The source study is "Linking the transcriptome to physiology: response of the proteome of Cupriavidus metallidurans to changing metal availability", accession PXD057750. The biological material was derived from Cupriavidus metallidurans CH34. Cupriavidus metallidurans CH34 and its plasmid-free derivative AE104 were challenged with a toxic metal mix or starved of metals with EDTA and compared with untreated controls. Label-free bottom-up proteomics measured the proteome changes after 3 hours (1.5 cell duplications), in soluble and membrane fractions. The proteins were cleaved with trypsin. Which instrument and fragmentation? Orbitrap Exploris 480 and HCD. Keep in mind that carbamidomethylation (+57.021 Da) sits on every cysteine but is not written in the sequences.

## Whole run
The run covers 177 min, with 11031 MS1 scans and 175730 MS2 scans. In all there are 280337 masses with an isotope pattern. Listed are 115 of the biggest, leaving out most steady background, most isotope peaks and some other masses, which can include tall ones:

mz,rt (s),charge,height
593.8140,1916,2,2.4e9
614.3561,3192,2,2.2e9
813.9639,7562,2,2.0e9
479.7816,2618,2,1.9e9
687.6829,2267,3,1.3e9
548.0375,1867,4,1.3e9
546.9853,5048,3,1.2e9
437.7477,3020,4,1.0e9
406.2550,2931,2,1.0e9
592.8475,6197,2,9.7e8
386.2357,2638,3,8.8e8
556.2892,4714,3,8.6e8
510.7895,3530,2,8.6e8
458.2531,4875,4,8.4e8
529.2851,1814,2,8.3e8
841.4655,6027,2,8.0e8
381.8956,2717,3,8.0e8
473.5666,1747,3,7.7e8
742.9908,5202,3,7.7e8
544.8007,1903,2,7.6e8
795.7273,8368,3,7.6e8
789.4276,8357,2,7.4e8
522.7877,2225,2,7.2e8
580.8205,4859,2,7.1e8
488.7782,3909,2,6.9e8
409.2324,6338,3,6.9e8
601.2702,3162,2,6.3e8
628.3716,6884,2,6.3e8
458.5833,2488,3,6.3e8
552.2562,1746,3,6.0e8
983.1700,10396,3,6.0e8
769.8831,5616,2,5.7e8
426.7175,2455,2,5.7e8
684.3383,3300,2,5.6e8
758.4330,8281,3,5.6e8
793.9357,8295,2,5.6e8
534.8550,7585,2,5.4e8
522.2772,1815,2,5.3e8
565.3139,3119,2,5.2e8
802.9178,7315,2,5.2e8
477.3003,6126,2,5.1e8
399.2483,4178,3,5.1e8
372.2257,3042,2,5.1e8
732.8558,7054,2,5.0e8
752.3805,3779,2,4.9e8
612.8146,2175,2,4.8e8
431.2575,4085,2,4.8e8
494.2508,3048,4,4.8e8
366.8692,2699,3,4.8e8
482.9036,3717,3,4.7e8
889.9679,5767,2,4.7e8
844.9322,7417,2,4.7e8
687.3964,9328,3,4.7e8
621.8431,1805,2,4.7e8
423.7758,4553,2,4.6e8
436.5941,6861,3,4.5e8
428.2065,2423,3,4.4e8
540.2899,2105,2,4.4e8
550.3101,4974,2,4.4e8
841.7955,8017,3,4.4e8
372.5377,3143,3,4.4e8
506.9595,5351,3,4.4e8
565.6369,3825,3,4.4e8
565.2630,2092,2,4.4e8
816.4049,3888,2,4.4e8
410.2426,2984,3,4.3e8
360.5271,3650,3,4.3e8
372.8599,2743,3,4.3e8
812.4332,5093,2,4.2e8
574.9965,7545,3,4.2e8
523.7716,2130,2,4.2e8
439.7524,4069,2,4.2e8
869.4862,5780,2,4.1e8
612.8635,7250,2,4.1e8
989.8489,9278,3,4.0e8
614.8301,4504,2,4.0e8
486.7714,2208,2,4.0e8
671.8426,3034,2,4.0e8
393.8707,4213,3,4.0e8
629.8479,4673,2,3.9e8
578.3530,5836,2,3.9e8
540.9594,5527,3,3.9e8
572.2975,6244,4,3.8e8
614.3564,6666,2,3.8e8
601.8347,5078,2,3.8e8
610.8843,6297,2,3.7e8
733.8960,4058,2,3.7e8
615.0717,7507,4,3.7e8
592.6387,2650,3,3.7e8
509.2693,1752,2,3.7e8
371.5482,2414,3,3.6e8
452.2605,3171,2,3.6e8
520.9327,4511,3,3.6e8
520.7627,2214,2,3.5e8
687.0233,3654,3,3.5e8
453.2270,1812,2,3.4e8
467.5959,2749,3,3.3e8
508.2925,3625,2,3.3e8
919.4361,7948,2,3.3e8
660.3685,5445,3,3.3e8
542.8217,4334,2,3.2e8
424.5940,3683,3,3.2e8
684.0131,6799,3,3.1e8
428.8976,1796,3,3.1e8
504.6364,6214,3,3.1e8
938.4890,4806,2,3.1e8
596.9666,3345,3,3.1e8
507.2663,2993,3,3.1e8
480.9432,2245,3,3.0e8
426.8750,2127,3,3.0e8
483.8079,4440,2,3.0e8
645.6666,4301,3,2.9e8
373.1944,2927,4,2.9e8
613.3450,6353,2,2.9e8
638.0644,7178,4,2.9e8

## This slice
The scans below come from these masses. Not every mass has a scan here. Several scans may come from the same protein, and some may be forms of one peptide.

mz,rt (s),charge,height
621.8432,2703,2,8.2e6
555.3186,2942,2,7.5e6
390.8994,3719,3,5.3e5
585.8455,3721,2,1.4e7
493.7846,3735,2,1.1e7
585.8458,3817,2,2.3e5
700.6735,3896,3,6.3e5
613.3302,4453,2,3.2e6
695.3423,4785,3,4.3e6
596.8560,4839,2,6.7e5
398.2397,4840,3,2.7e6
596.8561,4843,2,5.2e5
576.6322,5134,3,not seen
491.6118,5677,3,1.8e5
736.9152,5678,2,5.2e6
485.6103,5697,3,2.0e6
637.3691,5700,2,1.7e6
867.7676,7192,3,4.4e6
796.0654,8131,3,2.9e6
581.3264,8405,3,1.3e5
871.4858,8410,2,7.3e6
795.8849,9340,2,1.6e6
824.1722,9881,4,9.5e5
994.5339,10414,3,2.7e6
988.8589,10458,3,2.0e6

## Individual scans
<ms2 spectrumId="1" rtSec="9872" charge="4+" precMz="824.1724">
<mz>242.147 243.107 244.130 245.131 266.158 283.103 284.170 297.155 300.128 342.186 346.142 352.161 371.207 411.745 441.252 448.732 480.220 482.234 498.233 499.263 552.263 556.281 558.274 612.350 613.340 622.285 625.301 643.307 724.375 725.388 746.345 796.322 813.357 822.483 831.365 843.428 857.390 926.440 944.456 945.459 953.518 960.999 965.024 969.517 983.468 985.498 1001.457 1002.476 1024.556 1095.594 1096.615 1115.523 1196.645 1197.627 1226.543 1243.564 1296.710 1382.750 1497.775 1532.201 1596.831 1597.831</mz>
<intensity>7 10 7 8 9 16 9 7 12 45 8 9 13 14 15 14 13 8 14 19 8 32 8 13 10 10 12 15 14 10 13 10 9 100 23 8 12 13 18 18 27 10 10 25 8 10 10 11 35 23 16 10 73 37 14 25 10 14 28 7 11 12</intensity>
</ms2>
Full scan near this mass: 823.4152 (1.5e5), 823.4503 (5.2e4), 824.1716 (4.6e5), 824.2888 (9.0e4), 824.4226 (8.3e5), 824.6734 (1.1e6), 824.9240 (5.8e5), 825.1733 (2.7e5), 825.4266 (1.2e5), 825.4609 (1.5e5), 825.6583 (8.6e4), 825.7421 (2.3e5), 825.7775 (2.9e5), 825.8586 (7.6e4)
What it could be:
- GSGPAQADFLGNQIPLMVDSVTAAMPLIQSHK: confident
From: Extra-cytoplasmic Solute Receptor (bug, Q1LIR8)
Ion assignments: 243.107 [NQ internal] | 244.130 [TAA internal] | 245.131 [LM internal] | 284.170 [y2] | 297.155 [PAQ internal] | 300.128 [GNQ internal] | 342.186 [y9 3+] | 346.142 [MVD internal] | 352.161 [b5-H2O] | 371.207 [y3] | 411.745 [y7 2+] | 441.252 [PLMV internal] | 480.220 [b6-H2O] | 482.234 [y4-NH3] | 498.233 [b6] | 499.263 [y4] | 556.281 [PLMVD internal] | 612.350 [y5] | 643.307 [PLMVDS internal] | 813.357 [b9-H2O] | 822.483 [y7] | 831.365 [b9] | 926.440 [b10-H2O] | 944.456 [b10] | 945.459 [b10 13C] | 953.518 [y8] | 960.999 [y18-NH3 2+] | 969.517 [y18 2+] | 983.468 [b11-H2O] | 1001.457 [b11] | 1024.556 [y9] | 1095.594 [y10] | 1115.523 [b12] | 1196.645 [y11] | 1226.543 [b13-NH3] | 1243.564 [b13] | 1296.710 [y24-H2O 2+] | 1382.750 [y13] | 1497.775 [y14] | 1596.831 [y15] | 1597.831 [y15 13C]

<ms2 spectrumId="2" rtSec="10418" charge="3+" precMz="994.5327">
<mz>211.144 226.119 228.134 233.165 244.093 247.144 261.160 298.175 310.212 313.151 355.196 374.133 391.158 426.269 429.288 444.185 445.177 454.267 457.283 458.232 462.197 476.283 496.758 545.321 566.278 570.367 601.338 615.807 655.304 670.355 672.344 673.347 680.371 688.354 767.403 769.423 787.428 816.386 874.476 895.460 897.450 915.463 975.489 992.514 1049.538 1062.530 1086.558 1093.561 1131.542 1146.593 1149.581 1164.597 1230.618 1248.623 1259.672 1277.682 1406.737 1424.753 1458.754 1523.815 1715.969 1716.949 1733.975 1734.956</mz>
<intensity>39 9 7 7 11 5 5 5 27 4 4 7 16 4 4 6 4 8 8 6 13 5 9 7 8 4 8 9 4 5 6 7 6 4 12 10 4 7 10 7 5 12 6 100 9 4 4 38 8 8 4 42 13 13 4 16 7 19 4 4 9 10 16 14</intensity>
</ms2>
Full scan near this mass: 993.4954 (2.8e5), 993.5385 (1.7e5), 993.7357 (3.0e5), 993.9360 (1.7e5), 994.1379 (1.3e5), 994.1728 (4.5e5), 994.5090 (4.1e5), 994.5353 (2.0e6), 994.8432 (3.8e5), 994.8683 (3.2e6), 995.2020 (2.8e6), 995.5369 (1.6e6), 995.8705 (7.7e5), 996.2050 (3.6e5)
What it could be:
- QDFAPISGVFSVPLVFLATPQSGFTSLR: confident
From: Extra-cytoplasmic Solute Receptor (bug, Q1LIR8)
Ion assignments: 211.144 [PI internal] | 226.119 [PQ internal] | 233.165 [FL-CO internal] | 244.093 [b2] | 247.144 [VF internal] | 261.160 [FL internal] | 298.175 [PIS internal] | 310.212 [VPL internal] | 313.151 [PQS internal] | 355.196 [PISG internal] | 374.133 [b3-NH3] | 391.158 [b3] | 444.185 [b4-H2O] | 445.177 [b4-NH3] | 454.267 [PISGV internal] | 457.283 [PLVF internal] | 462.197 [b4] | 476.283 [y4] | 496.758 [y9 2+] | 570.367 [PLVFL internal] | 601.338 [PISGVF internal] | 655.304 [b6-NH3] | 680.371 [y6] | 767.403 [y7] | 816.386 [b8] | 895.460 [y8] | 897.450 [b9-H2O] | 915.463 [b9] | 975.489 [y9-NH3] | 992.514 [y9] | 1062.530 [b10] | 1093.561 [y10] | 1131.542 [b11-H2O] | 1146.593 [y11-H2O] | 1164.597 [y11] | 1230.618 [b12-H2O] | 1248.623 [b12] | 1259.672 [y12-H2O] | 1277.682 [y12] | 1406.737 [y13-H2O] | 1424.753 [y13] | 1458.754 [b14] | 1523.815 [y14] | 1716.949 [y16-NH3] | 1733.975 [y16]

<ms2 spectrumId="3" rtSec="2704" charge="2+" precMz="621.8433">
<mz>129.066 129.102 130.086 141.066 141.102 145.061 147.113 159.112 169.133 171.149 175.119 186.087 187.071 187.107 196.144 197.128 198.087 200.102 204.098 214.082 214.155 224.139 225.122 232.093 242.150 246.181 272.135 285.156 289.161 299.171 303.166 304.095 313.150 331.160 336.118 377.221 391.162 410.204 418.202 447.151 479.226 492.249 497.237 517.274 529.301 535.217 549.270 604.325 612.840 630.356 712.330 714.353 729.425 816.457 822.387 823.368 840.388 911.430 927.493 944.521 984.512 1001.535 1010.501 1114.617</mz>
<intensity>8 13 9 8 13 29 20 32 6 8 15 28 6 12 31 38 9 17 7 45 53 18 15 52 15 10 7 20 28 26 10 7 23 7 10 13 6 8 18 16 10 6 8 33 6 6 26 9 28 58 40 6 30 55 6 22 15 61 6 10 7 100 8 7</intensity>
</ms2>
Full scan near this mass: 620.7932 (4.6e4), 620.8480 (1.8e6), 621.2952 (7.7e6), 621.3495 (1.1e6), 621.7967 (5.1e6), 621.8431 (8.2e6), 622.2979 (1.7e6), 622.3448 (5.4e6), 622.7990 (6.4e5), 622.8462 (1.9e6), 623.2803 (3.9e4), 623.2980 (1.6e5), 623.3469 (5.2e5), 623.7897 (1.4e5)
What it could be:
- QLGQSVIVENR: confident
From: Extra-cytoplasmic Solute Receptor (bug, Q1LIR8)
Ion assignments: 159.112 [SV-CO internal] | 175.119 [y1] | 186.087 [GQ internal] | 187.107 [SV internal] | 214.155 [a2] | 224.139 [b2-H2O] | 225.122 [b2-NH3] | 242.150 [b2] | 272.135 [y2-NH3] | 289.161 [y2] | 299.171 [b3] | 410.204 [b4-NH3] | 418.202 [y3] | 497.237 [b5-NH3] | 517.274 [y4] | 612.840 [precursor-H2O 2+] | 630.356 [y5] | 729.425 [y6] | 816.457 [y7] | 927.493 [y8-NH3] | 944.521 [y8] | 984.512 [y9-NH3] | 1001.535 [y9] | 1114.617 [y10]

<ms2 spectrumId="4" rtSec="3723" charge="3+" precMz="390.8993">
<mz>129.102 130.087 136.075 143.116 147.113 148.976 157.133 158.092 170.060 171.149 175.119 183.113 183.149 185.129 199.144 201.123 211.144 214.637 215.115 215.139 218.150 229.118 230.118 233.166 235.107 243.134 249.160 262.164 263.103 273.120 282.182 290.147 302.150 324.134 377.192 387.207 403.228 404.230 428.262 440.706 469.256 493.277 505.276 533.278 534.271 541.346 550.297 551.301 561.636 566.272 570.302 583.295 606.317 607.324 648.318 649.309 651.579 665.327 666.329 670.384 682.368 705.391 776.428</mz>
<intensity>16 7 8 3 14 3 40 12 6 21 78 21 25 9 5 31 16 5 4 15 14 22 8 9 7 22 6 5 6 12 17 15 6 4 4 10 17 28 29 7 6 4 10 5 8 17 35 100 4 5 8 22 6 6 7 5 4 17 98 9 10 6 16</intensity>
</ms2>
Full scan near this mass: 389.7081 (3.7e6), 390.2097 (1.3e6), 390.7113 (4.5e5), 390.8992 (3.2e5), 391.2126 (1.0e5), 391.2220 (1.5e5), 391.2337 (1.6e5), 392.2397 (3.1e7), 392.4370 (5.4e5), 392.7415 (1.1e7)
What it could be:
- ALPLAVTTTQR: confident
From: Extra-cytoplasmic Solute Receptor (bug, Q1LIR8)
Ion assignments: 157.133 [a2] | 158.092 [y1-NH3] | 175.119 [y1] | 185.129 [b2] | 282.182 [b3] | 404.230 [y3] | 505.276 [y4] | 606.317 [y5] | 705.391 [y6] | 776.428 [y7]

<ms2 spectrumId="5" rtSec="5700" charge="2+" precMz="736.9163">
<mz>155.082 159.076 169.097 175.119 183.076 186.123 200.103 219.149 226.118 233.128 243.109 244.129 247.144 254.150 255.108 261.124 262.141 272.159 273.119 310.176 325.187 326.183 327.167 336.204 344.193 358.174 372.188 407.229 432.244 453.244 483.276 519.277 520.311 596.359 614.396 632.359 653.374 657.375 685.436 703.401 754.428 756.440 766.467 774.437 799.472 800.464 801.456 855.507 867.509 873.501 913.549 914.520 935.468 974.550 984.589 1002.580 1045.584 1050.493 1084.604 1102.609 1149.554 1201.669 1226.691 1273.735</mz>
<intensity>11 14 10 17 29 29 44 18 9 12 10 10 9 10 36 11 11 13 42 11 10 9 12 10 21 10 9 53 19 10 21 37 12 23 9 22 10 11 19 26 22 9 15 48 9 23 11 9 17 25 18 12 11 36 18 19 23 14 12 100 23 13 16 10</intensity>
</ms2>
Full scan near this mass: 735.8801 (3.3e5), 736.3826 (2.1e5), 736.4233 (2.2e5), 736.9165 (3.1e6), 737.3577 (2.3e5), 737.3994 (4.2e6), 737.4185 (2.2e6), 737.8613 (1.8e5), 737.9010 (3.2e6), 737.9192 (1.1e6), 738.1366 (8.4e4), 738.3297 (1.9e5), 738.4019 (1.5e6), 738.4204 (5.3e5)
What it could be:
- AQTGIFVVHIPYK: confident
From: Extra-cytoplasmic Solute Receptor (bug, Q1LIR8)
Ion assignments: 183.076 [b2-NH3] | 200.103 [b2] | 310.176 [y2] | 358.174 [b4] | 407.229 [y3] | 453.244 [b5-H2O] | 520.311 [y4] | 657.375 [y5] | 756.440 [y6] | 855.507 [y7] | 1002.580 [y8] | 1273.735 [y11]
Likely co-fragmented peptide: GTNVGATVAALSGLDK (2+, m/z 737.40): 159.076 [b2] | 262.141 [y2] | 273.119 [b3] | 372.188 [b4] | 432.244 [y4] | 519.277 [y5] | 632.359 [y6] | 703.401 [y7] | 774.437 [y8] | 873.501 [y9] | 974.550 [y10] | 1045.584 [y11] | 1102.609 [y12]

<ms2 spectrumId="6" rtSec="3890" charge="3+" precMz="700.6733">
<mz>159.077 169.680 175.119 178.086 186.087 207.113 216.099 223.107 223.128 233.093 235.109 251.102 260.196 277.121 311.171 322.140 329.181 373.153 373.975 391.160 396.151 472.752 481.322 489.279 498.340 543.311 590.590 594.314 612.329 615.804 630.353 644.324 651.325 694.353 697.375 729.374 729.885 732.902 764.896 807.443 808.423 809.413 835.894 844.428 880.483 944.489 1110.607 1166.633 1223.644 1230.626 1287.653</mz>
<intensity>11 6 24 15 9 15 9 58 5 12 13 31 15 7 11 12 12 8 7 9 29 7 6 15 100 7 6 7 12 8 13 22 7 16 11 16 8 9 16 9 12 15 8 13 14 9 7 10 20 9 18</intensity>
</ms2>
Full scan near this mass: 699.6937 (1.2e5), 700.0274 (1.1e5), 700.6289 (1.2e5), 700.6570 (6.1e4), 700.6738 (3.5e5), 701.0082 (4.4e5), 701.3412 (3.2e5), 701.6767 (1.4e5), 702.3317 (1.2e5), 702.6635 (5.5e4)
What it could be:
- YSYASAGIGGTQHLSAEM(ox)LK: confident
From: Extra-cytoplasmic Solute Receptor (bug, Q1LIR8)
Ion assignments: 216.099 [SAG internal] | 223.107 [a2] | 233.093 [b2-H2O] | 251.102 [b2] | 260.196 [y2] | 322.140 [SYA internal] | 329.181 [SAGI internal] | 396.151 [b3-H2O] | 472.752 [y8 2+] | 612.329 [y12-CH4SO 2+] | 615.804 [y11 2+] | 630.353 [y6-CH4SO] | 644.324 [y12 2+] | 694.353 [y6] | 697.375 [y14-CH4SO 2+] | 729.374 [y14 2+] | 732.902 [y15-CH4SO 2+] | 764.896 [y15 2+] | 807.443 [y7] | 808.423 [y16 2+] | 944.489 [y8] | 1223.644 [y12-CH4SO] | 1230.626 [y11] | 1287.653 [y12]

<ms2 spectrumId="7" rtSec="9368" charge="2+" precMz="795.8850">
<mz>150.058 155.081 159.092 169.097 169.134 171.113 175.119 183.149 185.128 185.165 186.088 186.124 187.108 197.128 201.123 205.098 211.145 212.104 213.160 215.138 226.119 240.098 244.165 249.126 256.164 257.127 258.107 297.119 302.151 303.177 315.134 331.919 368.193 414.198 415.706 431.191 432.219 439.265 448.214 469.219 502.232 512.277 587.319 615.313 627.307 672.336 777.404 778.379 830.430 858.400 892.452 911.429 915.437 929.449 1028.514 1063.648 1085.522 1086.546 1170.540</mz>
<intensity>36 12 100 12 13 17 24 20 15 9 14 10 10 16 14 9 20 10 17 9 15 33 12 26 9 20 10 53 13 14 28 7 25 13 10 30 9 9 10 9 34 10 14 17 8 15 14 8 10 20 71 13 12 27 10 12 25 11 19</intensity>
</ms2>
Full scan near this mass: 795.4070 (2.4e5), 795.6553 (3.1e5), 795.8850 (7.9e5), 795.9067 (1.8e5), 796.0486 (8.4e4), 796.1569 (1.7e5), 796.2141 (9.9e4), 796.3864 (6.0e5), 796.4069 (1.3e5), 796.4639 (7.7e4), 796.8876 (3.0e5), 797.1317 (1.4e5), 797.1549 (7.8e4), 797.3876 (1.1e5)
What it could be:
- EQGVPGFEALGWAVM: confident
From: Extra-cytoplasmic Solute Receptor (bug, Q1LIR8)
Ion assignments: 150.058 [y1] | 159.092 [immonium W] | 240.098 [b2-H2O] | 249.126 [y2] | 258.107 [b2] | 297.119 [b3-H2O] | 302.151 [y3-H2O] | 315.134 [b3] | 414.198 [b4] | 431.191 [PGFE internal] | 502.232 [PGFEA internal] | 615.313 [PGFEAL internal] | 915.437 [b9] | 1028.514 [b10] | 1085.522 [b11]

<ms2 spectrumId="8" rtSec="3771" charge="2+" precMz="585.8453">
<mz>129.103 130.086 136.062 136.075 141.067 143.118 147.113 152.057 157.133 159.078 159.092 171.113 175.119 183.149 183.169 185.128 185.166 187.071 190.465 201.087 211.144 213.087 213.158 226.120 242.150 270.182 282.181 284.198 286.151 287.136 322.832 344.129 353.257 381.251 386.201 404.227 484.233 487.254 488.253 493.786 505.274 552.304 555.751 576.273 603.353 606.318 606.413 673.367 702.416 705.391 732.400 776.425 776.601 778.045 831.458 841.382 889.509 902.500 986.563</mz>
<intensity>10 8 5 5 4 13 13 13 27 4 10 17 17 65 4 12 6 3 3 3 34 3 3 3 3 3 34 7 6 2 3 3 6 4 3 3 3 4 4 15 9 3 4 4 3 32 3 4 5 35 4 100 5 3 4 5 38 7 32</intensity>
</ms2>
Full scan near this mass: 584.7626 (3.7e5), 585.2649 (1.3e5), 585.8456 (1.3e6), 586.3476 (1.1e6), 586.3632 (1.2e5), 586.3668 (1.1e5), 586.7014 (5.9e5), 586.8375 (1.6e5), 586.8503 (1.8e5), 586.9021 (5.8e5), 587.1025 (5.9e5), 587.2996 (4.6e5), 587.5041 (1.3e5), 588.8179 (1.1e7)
The same neutral mass as scan 4, at another charge. Recurring here: scan 4's b2, b3, y1, y3, y4, y5, y6 and y7.
What it could be:
- ALPLAVTTTQR: confident
From: Extra-cytoplasmic Solute Receptor (bug, Q1LIR8)
Ion assignments: 143.118 [AV-CO internal] | 157.133 [a2] | 171.113 [AV internal] | 175.119 [y1] | 183.149 [LP-CO internal] | 185.128 [b2] | 211.144 [LP internal] | 282.181 [b3] | 284.198 [LAV internal] | 286.151 [y2-NH3] | 381.251 [PLAV internal] | 404.227 [y3] | 487.254 [y4-H2O] | 488.253 [y4-NH3] | 493.786 [y9 2+] | 505.274 [y4] | 606.318 [y5] | 705.391 [y6] | 776.425 [y7] | 889.509 [y8] | 986.563 [y9]

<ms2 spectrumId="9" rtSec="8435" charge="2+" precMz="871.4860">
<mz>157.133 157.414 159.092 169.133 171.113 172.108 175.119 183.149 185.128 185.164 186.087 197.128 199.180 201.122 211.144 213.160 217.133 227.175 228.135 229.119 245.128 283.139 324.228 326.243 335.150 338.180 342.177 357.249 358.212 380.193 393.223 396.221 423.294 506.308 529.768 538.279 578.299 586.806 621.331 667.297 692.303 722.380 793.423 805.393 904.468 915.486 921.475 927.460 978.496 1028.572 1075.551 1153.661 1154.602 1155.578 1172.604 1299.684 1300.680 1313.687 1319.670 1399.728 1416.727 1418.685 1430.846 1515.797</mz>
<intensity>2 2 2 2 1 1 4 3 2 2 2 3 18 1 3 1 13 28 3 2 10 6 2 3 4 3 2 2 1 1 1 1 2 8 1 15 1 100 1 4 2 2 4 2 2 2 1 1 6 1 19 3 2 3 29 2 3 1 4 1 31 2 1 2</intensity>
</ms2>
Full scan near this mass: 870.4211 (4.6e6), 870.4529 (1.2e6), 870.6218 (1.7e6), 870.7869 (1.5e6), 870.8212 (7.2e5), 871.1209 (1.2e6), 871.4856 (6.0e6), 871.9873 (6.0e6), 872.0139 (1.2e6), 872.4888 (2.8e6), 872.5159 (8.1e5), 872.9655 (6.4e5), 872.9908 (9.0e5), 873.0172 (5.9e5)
What it could be:
- LIVPFPPGQATDIFAR: confident
From: Extra-cytoplasmic Solute Receptor (bug, Q1LIR8)
Ion assignments: 169.133 [VP-CO internal] | 175.119 [y1] | 185.164 [IV-CO internal] | 186.087 [GQ internal] | 197.128 [VP internal] | 199.180 [a2] | 201.122 [DI-CO internal] | 213.160 [IV internal] | 217.133 [PF-CO internal] | 227.175 [b2] | 229.119 [DI internal] | 245.128 [PF internal] | 283.139 [PGQ internal] | 326.243 [b3] | 380.193 [PPGQ internal] | 393.223 [y3] | 423.294 [b4] | 506.308 [y4] | 529.768 [y10-NH3 2+] | 538.279 [y10 2+] | 586.806 [y11 2+] | 621.331 [y5] | 722.380 [y6] | 793.423 [y7] | 921.475 [y8] | 978.496 [y9] | 1075.551 [y10] | 1154.602 [y11-H2O] | 1155.578 [y11-NH3] | 1172.604 [y11] | 1319.670 [y12] | 1416.727 [y13] | 1515.797 [y14]

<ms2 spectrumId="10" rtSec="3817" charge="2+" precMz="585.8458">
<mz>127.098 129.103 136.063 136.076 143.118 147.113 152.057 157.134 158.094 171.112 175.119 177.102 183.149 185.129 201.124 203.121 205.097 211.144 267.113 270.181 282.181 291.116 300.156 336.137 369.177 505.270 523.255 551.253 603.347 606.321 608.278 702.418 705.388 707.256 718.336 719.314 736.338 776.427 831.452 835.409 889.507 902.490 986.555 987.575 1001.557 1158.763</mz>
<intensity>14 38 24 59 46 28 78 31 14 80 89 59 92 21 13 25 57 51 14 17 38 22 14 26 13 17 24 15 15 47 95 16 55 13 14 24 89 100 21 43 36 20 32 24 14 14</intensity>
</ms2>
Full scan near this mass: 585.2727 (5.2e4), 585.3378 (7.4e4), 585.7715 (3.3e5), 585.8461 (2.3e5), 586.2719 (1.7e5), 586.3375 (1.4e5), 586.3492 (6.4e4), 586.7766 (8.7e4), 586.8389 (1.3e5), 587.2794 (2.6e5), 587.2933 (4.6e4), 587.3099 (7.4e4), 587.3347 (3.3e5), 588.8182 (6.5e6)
Same neutral mass as scan 4, at another charge, but 2 min later. The peaks in common include that scan's b2, b3, y1, y4, y5, y6 and y7.
What it could be:
- ALPLAVTTTQR: confident
From: Extra-cytoplasmic Solute Receptor (bug, Q1LIR8)
Ion assignments: 157.134 [a2] | 158.094 [y1-NH3] | 175.119 [y1] | 185.129 [b2] | 282.181 [b3] | 505.270 [y4] | 606.321 [y5] | 705.388 [y6] | 776.427 [y7] | 889.507 [y8] | 986.555 [y9]

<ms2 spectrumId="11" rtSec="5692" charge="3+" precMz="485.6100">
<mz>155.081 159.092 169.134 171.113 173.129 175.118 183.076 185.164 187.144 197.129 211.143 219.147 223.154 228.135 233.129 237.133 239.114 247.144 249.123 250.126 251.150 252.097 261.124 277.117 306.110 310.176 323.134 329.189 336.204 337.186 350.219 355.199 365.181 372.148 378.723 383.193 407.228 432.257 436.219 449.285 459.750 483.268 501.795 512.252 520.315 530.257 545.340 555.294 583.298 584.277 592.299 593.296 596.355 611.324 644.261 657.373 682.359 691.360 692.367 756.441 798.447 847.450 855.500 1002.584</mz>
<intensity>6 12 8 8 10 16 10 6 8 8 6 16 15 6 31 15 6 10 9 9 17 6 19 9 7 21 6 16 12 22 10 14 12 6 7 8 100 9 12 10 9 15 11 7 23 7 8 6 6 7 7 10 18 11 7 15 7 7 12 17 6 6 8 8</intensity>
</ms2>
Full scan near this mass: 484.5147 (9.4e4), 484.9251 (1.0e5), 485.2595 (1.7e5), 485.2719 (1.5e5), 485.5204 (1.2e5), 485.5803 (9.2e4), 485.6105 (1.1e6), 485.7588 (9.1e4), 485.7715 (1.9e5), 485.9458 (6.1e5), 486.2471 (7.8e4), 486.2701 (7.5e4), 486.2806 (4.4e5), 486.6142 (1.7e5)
Compared with scan 5, the neutral mass is about 18.01 Da lighter. The peaks in common include that scan's y2, y3, y4, y5, y6, y7 and y8.
What it could be:
- AQT(-h2o)GIFVVHIPYK: probable
From: Extra-cytoplasmic Solute Receptor (bug, Q1LIR8)
Ion assignments: 183.076 [b2-NH3] | 310.176 [y2] | 323.134 [b4-NH3] | 329.189 [y5 2+] | 336.204 [VVH internal] | 350.219 [VHI internal] | 378.723 [y6 2+] | 407.228 [y3] | 436.219 [b5-NH3] | 449.285 [VVHI internal] | 459.750 [b9-NH3 2+] | 483.268 [FVVH internal] | 501.795 [y8 2+] | 520.315 [y4] | 657.373 [y5] | 682.359 [b7-NH3] | 756.441 [y6] | 798.447 [b8] | 855.500 [y7] | 1002.584 [y8]

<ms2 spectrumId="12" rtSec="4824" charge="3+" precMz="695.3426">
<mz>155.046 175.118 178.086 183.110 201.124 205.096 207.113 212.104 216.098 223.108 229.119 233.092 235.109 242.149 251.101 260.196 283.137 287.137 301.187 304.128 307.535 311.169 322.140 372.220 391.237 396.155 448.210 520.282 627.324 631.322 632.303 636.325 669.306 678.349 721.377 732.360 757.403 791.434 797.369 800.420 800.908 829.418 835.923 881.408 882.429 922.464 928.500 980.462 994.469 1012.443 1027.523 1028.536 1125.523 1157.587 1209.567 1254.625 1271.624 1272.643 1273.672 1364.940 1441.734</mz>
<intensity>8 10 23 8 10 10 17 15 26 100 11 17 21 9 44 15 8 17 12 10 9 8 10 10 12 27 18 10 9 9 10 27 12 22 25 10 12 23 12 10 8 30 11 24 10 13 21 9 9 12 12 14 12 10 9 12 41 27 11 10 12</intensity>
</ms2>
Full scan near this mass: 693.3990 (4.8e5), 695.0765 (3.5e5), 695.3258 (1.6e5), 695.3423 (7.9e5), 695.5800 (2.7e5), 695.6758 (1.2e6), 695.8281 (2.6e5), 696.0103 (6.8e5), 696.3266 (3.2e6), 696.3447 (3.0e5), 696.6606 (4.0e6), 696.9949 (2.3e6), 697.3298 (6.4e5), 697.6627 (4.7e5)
Compared with scan 6, this peptide measures about 15.99 Da lighter. The peaks in common include that scan's b2 and y2. Shifted by that mass, divided by the ion's charge: that scan's y6 to 678.349, y7 to 791.434, y8 to 928.500, y12 2+ to 636.325, y14 2+ to 721.377.
What it could be:
- YSYASAGIGGTQHLSAEMLK: confident
From: Extra-cytoplasmic Solute Receptor (bug, Q1LIR8)
Ion assignments: 201.124 [LS internal] | 207.113 [YA-CO internal] | 216.098 [SAG internal] | 223.108 [a2] | 233.092 [b2-H2O] | 235.109 [YA internal] | 242.149 [AGI internal] | 251.101 [b2] | 260.196 [y2] | 287.137 [GTQ internal] | 304.128 [SYA-H2O internal] | 322.140 [SYA internal] | 391.237 [y3] | 396.155 [b3-H2O] | 520.282 [y4] | 627.324 [y12-H2O 2+] | 636.325 [y12 2+] | 678.349 [y6] | 721.377 [y14 2+] | 791.434 [y7] | 800.420 [y16 2+] | 835.923 [y17 2+] | 928.500 [y8] | 1157.587 [y10] | 1254.625 [y12-NH3] | 1271.624 [y12] | 1441.734 [y14]

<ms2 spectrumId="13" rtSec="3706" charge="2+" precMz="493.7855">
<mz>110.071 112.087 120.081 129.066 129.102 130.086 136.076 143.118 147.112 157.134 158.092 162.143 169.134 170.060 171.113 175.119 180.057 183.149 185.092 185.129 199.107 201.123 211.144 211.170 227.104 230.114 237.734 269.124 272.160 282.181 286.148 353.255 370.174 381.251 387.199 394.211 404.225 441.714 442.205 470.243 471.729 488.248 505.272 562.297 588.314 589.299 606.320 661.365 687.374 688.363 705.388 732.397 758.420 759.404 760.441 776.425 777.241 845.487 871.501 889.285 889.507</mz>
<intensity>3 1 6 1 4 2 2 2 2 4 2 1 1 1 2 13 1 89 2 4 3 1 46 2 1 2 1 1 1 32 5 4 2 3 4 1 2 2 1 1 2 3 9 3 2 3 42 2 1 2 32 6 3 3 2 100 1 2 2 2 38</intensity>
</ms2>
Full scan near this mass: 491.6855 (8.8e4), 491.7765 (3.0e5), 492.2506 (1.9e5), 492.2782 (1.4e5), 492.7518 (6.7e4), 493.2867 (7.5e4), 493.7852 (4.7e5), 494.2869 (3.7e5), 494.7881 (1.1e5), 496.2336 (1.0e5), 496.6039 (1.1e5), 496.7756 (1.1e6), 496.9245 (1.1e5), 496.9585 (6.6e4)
Relative to scan 8, this peptide measures about 184.12 Da lighter. Shared peaks include that scan's y1, y3, y4, y5, y6, y7 and y8.
What it could be:
- PLAVTTTQR: confident
From: Extra-cytoplasmic Solute Receptor (bug, Q1LIR8)
Ion assignments: 112.087 [immonium R-NH3] | 143.118 [AV-CO internal] | 157.134 [LA-CO internal] | 158.092 [y1-NH3] | 171.113 [AV internal] | 175.119 [y1] | 183.149 [a2] | 185.129 [LA internal] | 201.123 [VT internal] | 211.144 [b2] | 230.114 [TQ internal] | 272.160 [AVT internal] | 282.181 [b3] | 286.148 [y2-NH3] | 353.255 [a4] | 381.251 [b4] | 387.199 [y3-NH3] | 404.225 [y3] | 488.248 [y4-NH3] | 505.272 [y4] | 588.314 [y5-H2O] | 589.299 [y5-NH3] | 606.320 [y5] | 687.374 [y6-H2O] | 688.363 [y6-NH3] | 705.388 [y6] | 758.420 [y7-H2O] | 759.404 [y7-NH3] | 776.425 [y7] | 871.501 [y8-H2O] | 889.507 [y8]

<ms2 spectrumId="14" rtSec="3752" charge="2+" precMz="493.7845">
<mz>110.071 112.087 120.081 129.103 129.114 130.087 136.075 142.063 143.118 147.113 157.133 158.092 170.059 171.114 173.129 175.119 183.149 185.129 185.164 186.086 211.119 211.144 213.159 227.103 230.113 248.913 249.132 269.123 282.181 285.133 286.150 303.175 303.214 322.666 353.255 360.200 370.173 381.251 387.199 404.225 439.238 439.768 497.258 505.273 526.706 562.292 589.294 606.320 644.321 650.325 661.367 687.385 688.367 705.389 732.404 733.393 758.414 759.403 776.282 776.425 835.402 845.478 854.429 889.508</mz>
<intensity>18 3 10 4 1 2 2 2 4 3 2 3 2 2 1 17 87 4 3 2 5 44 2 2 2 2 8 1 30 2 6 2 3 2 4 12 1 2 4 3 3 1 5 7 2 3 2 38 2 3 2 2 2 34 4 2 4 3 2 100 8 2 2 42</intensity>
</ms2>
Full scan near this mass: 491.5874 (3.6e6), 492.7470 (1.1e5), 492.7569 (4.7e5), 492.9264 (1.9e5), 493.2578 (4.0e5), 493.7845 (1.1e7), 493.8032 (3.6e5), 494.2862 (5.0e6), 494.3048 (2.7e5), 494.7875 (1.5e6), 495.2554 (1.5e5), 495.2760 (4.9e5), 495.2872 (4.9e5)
Same precursor as scan 13. Recurring here: that scan's b4, y1, y3, y4, y5, y6, y7 and y8.
What it could be:
- PLAVTTTQR: confident
From: Extra-cytoplasmic Solute Receptor (bug, Q1LIR8)
Ion assignments: 112.087 [immonium R-NH3] | 129.114 [immonium R] | 143.118 [AV-CO internal] | 157.133 [LA-CO internal] | 158.092 [y1-NH3] | 171.114 [AV internal] | 175.119 [y1] | 183.149 [a2] | 185.129 [LA internal] | 211.144 [b2] | 230.113 [TQ internal] | 282.181 [b3] | 286.150 [y2-NH3] | 303.175 [y2] | 353.255 [a4] | 381.251 [b4] | 387.199 [y3-NH3] | 404.225 [y3] | 505.273 [y4] | 589.294 [y5-NH3] | 606.320 [y5] | 687.385 [y6-H2O] | 688.367 [y6-NH3] | 705.389 [y6] | 758.414 [y7-H2O] | 759.403 [y7-NH3] | 776.425 [y7] | 889.508 [y8]

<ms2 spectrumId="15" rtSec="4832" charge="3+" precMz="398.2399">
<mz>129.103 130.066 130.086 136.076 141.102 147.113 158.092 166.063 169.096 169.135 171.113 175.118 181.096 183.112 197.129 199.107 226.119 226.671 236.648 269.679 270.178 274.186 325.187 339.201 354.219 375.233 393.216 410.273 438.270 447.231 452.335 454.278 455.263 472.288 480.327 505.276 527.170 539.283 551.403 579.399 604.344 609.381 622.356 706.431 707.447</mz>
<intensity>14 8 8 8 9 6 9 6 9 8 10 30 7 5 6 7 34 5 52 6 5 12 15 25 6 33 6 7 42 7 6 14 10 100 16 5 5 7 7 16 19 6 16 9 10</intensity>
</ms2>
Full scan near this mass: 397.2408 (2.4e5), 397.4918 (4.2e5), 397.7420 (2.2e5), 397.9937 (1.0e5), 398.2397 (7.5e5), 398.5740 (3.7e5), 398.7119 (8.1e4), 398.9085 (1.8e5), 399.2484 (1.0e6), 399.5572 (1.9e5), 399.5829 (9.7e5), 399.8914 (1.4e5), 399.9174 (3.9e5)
What it could be:
- VPQLPSVPTVR: confident
From: Extra-cytoplasmic Solute Receptor (bug, Q1LIR8)
Ion assignments: 158.092 [y1-NH3] | 169.135 [a2] | 171.113 [PT-CO internal] | 175.118 [y1] | 181.096 [PT-H2O internal] | 197.129 [b2] | 199.107 [PT internal] | 226.119 [PQ internal] | 236.648 [y4 2+] | 274.186 [y2] | 325.187 [b3] | 339.201 [PQL internal] | 375.233 [y3] | 410.273 [a4] | 438.270 [b4] | 454.278 [y4-H2O] | 455.263 [y4-NH3] | 472.288 [y4] | 604.344 [b6-H2O] | 622.356 [b6]

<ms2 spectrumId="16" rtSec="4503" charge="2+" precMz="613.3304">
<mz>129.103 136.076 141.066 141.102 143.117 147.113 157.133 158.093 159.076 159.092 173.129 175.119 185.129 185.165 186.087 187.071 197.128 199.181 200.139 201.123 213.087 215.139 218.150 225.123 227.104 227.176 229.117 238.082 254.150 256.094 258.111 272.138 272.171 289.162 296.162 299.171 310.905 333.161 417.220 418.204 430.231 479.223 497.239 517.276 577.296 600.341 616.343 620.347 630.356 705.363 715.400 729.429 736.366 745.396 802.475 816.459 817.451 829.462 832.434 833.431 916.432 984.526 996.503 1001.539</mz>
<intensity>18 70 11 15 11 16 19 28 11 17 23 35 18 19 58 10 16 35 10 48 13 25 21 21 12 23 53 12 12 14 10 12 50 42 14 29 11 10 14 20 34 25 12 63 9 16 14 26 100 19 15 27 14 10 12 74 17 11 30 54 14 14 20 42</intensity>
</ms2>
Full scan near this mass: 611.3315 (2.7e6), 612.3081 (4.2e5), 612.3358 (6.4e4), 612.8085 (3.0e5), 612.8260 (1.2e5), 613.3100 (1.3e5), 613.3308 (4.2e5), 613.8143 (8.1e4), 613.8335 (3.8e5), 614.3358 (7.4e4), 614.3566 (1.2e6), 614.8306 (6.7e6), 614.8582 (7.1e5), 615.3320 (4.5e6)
Relative to scan 3, the neutral mass is about 17.03 Da lighter. Recurring here: scan 3's y1, y2, y3, y4, y5, y6, y7 and y9. Moved by the same mass: that scan's b2 to 225.123.
What it could be:
- (pyro)-QLGQSVIVENR: confident
From: Extra-cytoplasmic Solute Receptor (bug, Q1LIR8)
Ion assignments: 158.093 [y1-NH3] | 175.119 [y1] | 197.128 [a2] | 225.123 [b2] | 254.150 [a3] | 272.138 [y2-NH3] | 289.162 [y2] | 299.171 [LGQ internal] | 418.204 [y3] | 479.223 [b5-H2O] | 497.239 [b5] | 517.276 [y4] | 630.356 [y5] | 729.429 [y6] | 816.459 [y7] | 1001.539 [y9]

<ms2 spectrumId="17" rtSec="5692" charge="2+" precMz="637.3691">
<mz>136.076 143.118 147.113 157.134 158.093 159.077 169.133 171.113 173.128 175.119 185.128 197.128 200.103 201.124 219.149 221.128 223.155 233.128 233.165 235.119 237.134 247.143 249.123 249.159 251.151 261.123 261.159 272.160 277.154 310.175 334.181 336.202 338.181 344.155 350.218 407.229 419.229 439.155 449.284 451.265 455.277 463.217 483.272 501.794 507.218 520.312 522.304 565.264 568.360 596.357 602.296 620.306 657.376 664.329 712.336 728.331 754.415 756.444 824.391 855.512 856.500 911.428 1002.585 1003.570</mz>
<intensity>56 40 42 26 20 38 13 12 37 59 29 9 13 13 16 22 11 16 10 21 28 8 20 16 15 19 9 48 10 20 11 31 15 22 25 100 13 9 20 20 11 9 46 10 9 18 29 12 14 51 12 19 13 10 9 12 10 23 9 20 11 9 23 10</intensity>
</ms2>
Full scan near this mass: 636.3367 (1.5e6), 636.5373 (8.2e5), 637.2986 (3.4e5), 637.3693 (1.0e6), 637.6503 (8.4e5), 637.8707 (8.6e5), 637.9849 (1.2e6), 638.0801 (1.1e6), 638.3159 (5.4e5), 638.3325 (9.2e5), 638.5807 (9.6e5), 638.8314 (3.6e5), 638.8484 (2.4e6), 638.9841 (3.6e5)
Against scan 5, the neutral mass is about 199.09 Da lighter. Shared peaks include that scan's y2, y3, y4, y5, y6, y7 and y8. Moved by the same mass: scan 5's b4 to 159.077 (b2 here).
What it could be:
- TGIFVVHIPYK: confident
From: Extra-cytoplasmic Solute Receptor (bug, Q1LIR8)
Ion assignments: 136.076 [immonium Y] | 147.113 [y1] | 159.077 [b2] | 272.160 [b3] | 310.175 [y2] | 336.202 [VVH internal] | 350.218 [VHI internal] | 407.229 [y3] | 419.229 [b4] | 449.284 [VVHI internal] | 483.272 [FVVH internal] | 501.794 [y8 2+] | 520.312 [y4] | 657.376 [y5] | 754.415 [b7] | 756.444 [y6] | 855.512 [y7] | 1002.585 [y8]

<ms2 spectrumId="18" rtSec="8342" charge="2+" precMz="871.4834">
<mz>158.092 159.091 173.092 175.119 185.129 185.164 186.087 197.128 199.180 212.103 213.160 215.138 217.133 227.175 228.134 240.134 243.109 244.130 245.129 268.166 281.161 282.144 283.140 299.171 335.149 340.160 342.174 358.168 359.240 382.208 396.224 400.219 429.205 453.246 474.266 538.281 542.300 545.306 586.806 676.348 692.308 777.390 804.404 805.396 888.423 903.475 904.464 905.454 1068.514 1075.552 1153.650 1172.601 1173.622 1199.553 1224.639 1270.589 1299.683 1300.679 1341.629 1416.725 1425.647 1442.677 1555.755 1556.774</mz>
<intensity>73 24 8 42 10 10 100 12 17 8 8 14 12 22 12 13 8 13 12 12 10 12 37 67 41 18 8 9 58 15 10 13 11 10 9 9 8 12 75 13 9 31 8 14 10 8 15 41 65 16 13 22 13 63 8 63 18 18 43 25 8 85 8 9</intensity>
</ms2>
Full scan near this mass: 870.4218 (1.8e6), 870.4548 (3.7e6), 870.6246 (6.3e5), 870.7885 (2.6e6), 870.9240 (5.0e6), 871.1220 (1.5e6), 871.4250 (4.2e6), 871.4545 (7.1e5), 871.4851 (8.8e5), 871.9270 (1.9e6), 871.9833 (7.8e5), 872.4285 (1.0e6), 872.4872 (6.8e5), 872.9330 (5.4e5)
The same precursor as scan 9, but 2 min earlier. Recurring here: that scan's b2, y1, y10, y10 2+, y11, y11 2+ and y13.
What it could be:
- LIVPFPPGQATDIFAR: probable
From: Extra-cytoplasmic Solute Receptor (bug, Q1LIR8)
Ion assignments: 158.092 [y1-NH3] | 175.119 [y1] | 199.180 [a2] | 227.175 [b2] | 283.140 [PGQ internal] | 538.281 [y10 2+] | 586.806 [y11 2+] | 903.475 [y8-H2O] | 1075.552 [y10] | 1172.601 [y11] | 1416.725 [y13]

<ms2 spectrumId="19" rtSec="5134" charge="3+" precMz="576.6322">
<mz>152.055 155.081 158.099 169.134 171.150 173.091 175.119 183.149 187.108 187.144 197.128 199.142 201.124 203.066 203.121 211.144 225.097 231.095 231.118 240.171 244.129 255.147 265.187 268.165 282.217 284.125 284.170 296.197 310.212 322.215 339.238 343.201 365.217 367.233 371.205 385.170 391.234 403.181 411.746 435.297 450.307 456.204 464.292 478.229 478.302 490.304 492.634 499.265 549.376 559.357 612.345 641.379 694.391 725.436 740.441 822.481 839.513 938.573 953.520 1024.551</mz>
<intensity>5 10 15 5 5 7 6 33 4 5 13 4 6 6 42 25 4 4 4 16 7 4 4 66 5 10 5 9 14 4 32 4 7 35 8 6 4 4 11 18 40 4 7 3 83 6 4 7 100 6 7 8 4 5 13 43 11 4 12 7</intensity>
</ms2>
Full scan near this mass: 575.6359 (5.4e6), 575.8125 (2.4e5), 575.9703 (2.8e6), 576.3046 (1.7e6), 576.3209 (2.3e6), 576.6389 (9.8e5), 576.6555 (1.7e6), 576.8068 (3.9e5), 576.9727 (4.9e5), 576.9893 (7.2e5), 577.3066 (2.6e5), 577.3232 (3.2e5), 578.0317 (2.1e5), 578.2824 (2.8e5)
Against scan 1, the neutral mass is about 1565.79 Da lighter. The peaks in common include scan 1's y2, y3, y4, y5, y7, y7 2+, y8 and y9.
What it could be:
- MVDSVTAAMPLIQSHK: confident
From: Extra-cytoplasmic Solute Receptor (bug, Q1LIR8)
Ion assignments: 203.121 [a2] | 231.118 [b2] | 284.170 [y2] | 371.205 [y3] | 411.746 [y7 2+] | 499.265 [y4] | 612.345 [y5] | 725.436 [y6] | 822.481 [y7] | 953.520 [y8] | 1024.551 [y9]

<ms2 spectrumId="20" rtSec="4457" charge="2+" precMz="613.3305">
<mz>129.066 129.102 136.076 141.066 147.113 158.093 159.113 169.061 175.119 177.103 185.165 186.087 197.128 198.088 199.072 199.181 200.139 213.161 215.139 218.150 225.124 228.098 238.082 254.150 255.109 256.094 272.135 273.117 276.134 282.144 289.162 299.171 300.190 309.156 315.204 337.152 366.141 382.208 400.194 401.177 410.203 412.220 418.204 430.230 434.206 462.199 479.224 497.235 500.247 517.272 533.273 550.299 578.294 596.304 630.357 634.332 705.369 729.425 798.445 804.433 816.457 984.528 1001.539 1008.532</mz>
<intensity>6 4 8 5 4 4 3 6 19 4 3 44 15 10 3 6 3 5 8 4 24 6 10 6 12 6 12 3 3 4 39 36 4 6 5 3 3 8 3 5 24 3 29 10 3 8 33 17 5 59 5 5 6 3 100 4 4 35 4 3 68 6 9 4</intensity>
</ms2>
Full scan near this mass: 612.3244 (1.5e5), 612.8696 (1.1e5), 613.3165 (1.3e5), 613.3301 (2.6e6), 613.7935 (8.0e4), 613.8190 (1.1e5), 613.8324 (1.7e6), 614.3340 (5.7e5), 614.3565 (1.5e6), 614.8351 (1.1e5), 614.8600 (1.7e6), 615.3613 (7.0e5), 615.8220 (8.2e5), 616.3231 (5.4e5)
The same precursor as scan 16. Shared peaks include that scan's y1, y2, y3, y4, y5, y6, y7 and y9.
What it could be:
- (pyro)-QLGQSVIVENR: confident
From: Extra-cytoplasmic Solute Receptor (bug, Q1LIR8)
Ion assignments: 158.093 [y1-NH3] | 175.119 [y1] | 185.165 [VI-CO internal] | 186.087 [GQ internal] | 197.128 [a2] | 213.161 [VI internal] | 225.124 [b2] | 254.150 [a3] | 255.109 [GQS-H2O internal] | 272.135 [y2-NH3] | 273.117 [GQS internal] | 282.144 [b3] | 289.162 [y2] | 299.171 [LGQ internal] | 300.190 [SVI internal] | 382.208 [a4] | 400.194 [y3-H2O] | 401.177 [y3-NH3] | 410.203 [b4] | 418.204 [y3] | 479.224 [b5-H2O] | 497.235 [b5] | 500.247 [y4-NH3] | 517.272 [y4] | 578.294 [b6-H2O] | 596.304 [b6] | 630.357 [y5] | 729.425 [y6] | 798.445 [y7-H2O] | 816.457 [y7] | 1001.539 [y9]

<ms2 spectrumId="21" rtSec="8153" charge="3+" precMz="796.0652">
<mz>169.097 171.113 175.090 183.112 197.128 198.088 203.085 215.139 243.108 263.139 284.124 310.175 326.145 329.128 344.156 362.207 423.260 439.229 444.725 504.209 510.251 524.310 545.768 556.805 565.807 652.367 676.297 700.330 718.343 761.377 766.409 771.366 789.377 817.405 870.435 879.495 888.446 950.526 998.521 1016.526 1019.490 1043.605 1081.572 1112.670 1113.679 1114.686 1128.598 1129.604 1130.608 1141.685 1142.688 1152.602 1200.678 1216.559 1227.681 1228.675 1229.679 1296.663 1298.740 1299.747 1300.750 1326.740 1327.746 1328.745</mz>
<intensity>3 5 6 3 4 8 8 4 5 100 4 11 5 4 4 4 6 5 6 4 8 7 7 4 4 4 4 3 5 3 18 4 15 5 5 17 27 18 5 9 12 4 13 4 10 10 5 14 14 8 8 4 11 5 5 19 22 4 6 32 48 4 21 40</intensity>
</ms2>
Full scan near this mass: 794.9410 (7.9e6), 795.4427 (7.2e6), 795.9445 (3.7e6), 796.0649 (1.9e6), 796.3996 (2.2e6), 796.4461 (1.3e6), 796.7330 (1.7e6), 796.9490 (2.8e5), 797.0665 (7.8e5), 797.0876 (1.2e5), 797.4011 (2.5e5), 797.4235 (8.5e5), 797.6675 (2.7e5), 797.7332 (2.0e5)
What it could be:
- APADGYTLVMAGSAMAINQTLYK: confident
From: Extra-cytoplasmic Solute Receptor (bug, Q1LIR8)
Ion assignments: 169.097 [b2] | 284.124 [PAD internal] | 310.175 [y2] | 326.145 [NQT-H2O internal] | 344.156 [NQT internal] | 423.260 [y3] | 504.209 [PADGY internal] | 524.310 [y4] | 652.367 [y5] | 676.297 [b7] | 766.409 [y6] | 771.366 [b8-H2O] | 789.377 [b8] | 870.435 [b9-H2O] | 879.495 [y7] | 888.446 [b9] | 950.526 [y8] | 1016.526 [y19 2+] | 1019.490 [b10] | 1081.572 [y9] | 1152.602 [y10] | 1216.559 [b13-H2O] | 1296.663 [y12]

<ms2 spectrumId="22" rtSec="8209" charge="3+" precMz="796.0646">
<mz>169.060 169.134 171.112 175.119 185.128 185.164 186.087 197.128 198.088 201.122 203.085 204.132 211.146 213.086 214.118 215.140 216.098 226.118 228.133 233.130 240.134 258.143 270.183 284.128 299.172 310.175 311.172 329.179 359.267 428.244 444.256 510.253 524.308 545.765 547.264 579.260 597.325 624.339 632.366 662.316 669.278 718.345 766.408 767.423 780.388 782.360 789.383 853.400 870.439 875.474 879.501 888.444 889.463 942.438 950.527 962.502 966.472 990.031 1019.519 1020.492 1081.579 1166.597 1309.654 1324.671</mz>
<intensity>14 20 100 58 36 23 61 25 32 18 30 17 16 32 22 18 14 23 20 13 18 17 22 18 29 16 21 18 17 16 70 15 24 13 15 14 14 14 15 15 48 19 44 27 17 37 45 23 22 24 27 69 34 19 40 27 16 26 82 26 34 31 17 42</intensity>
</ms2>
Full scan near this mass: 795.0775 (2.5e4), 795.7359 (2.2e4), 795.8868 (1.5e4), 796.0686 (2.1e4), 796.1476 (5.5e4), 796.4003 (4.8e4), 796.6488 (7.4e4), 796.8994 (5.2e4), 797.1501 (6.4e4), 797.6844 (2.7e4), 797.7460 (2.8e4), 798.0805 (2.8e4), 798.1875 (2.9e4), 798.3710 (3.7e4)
The same precursor as scan 21. The peaks in common include that scan's b8, b9, y2, y4, y6, y7, y8 and y9.
What it could be:
- APADGYTLVMAGSAMAINQTLYK: probable
From: Extra-cytoplasmic Solute Receptor (bug, Q1LIR8)
Ion assignments: 240.134 [b3] | 310.175 [y2] | 524.308 [y4] | 766.408 [y6] | 789.383 [b8] | 870.439 [b9-H2O] | 879.501 [y7] | 888.444 [b9] | 950.527 [y8] | 1081.579 [y9]

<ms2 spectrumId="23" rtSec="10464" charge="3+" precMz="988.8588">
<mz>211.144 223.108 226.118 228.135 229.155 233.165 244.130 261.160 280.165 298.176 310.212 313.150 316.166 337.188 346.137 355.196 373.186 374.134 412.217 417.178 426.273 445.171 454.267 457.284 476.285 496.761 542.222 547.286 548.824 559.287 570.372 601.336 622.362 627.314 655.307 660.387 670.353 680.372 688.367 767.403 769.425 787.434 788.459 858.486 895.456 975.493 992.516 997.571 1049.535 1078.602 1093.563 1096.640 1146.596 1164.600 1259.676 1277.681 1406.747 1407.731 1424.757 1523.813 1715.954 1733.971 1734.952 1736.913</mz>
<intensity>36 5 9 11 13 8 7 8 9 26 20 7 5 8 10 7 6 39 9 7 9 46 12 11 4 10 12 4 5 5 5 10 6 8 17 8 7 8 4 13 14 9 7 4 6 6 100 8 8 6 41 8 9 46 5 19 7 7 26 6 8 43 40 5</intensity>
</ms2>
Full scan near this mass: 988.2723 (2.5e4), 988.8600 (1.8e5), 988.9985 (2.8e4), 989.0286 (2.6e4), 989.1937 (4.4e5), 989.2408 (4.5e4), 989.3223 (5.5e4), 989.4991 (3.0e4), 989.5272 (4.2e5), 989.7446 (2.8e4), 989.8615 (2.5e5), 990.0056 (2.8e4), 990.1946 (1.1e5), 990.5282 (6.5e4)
Against scan 2, this peptide measures about 17.02 Da lighter. Shared peaks include that scan's y9, y9 2+, y10, y11, y12, y13, y14 and y16. Moved by the same mass: that scan's b3 to 374.134, b4 to 445.171.
What it could be:
- (pyro)-QDFAPISGVFSVPLVFLATPQSGFTSLR: confident
From: Extra-cytoplasmic Solute Receptor (bug, Q1LIR8)
Ion assignments: 211.144 [PI internal] | 226.118 [PQ internal] | 233.165 [FL-CO internal] | 244.130 [SGV internal] | 261.160 [FL internal] | 280.165 [PIS-H2O internal] | 298.176 [PIS internal] | 310.212 [VPL internal] | 313.150 [PQS internal] | 316.166 [FAP internal] | 346.137 [a3] | 355.196 [PISG internal] | 374.134 [b3] | 417.178 [a4] | 445.171 [b4] | 454.267 [PISGV internal] | 457.284 [PLVF internal] | 476.285 [y4] | 496.761 [y9 2+] | 542.222 [b5] | 547.286 [y10 2+] | 601.336 [PISGVF internal] | 627.314 [a6] | 655.307 [b6] | 680.372 [y6] | 767.403 [y7] | 895.456 [y8] | 975.493 [y9-NH3] | 992.516 [y9] | 1093.563 [y10] | 1146.596 [y11-H2O] | 1164.600 [y11] | 1259.676 [y12-H2O] | 1277.681 [y12] | 1406.747 [y13-H2O] | 1407.731 [y13-NH3] | 1424.757 [y13] | 1523.813 [y14] | 1715.954 [y16-H2O] | 1733.971 [y16]

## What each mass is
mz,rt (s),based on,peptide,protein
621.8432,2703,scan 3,QLGQSVIVENR,bug
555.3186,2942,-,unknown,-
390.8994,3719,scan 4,ALPLAVTTTQR,bug
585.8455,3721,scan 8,ALPLAVTTTQR,bug
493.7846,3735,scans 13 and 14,PLAVTTTQR,bug
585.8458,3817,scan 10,ALPLAVTTTQR,bug
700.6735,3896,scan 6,YSYASAGIGGTQHLSAEM(ox)LK,bug
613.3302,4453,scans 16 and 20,(pyro)-QLGQSVIVENR,bug
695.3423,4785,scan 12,YSYASAGIGGTQHLSAEMLK,bug
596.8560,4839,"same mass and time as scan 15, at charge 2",VPQLPSVPTVR,bug
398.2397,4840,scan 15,VPQLPSVPTVR,bug
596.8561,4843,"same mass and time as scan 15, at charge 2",VPQLPSVPTVR,bug
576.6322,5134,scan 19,MVDSVTAAMPLIQSHK,bug
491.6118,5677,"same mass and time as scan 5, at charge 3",AQTGIFVVHIPYK,bug
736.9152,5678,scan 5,AQTGIFVVHIPYK,bug
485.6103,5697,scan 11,AQT(-h2o)GIFVVHIPYK,bug
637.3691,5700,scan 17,TGIFVVHIPYK,bug
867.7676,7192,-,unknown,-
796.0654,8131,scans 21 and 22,APADGYTLVMAGSAMAINQTLYK,bug
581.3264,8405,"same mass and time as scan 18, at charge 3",LIVPFPPGQATDIFAR,bug
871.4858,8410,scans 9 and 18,LIVPFPPGQATDIFAR,bug
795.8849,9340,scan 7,EQGVPGFEALGWAVM,bug
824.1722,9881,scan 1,GSGPAQADFLGNQIPLMVDSVTAAMPLIQSHK,bug
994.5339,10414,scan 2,QDFAPISGVFSVPLVFLATPQSGFTSLR,bug
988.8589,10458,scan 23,(pyro)-QDFAPISGVFSVPLVFLATPQSGFTSLR,bug

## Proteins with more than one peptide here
- Scans 1, 2, 3, 4, 5, 6, 7, 8, 9, 10, 11, 12, 13, 14, 15, 16, 17, 18, 19, 20, 21, 22 and 23: 13 peptides of Extra-cytoplasmic Solute Receptor (bug, Q1LIR8). These scans cover residues 43-58, 67-77, 92-114, 122-149 and 162-263 of its 332 residues.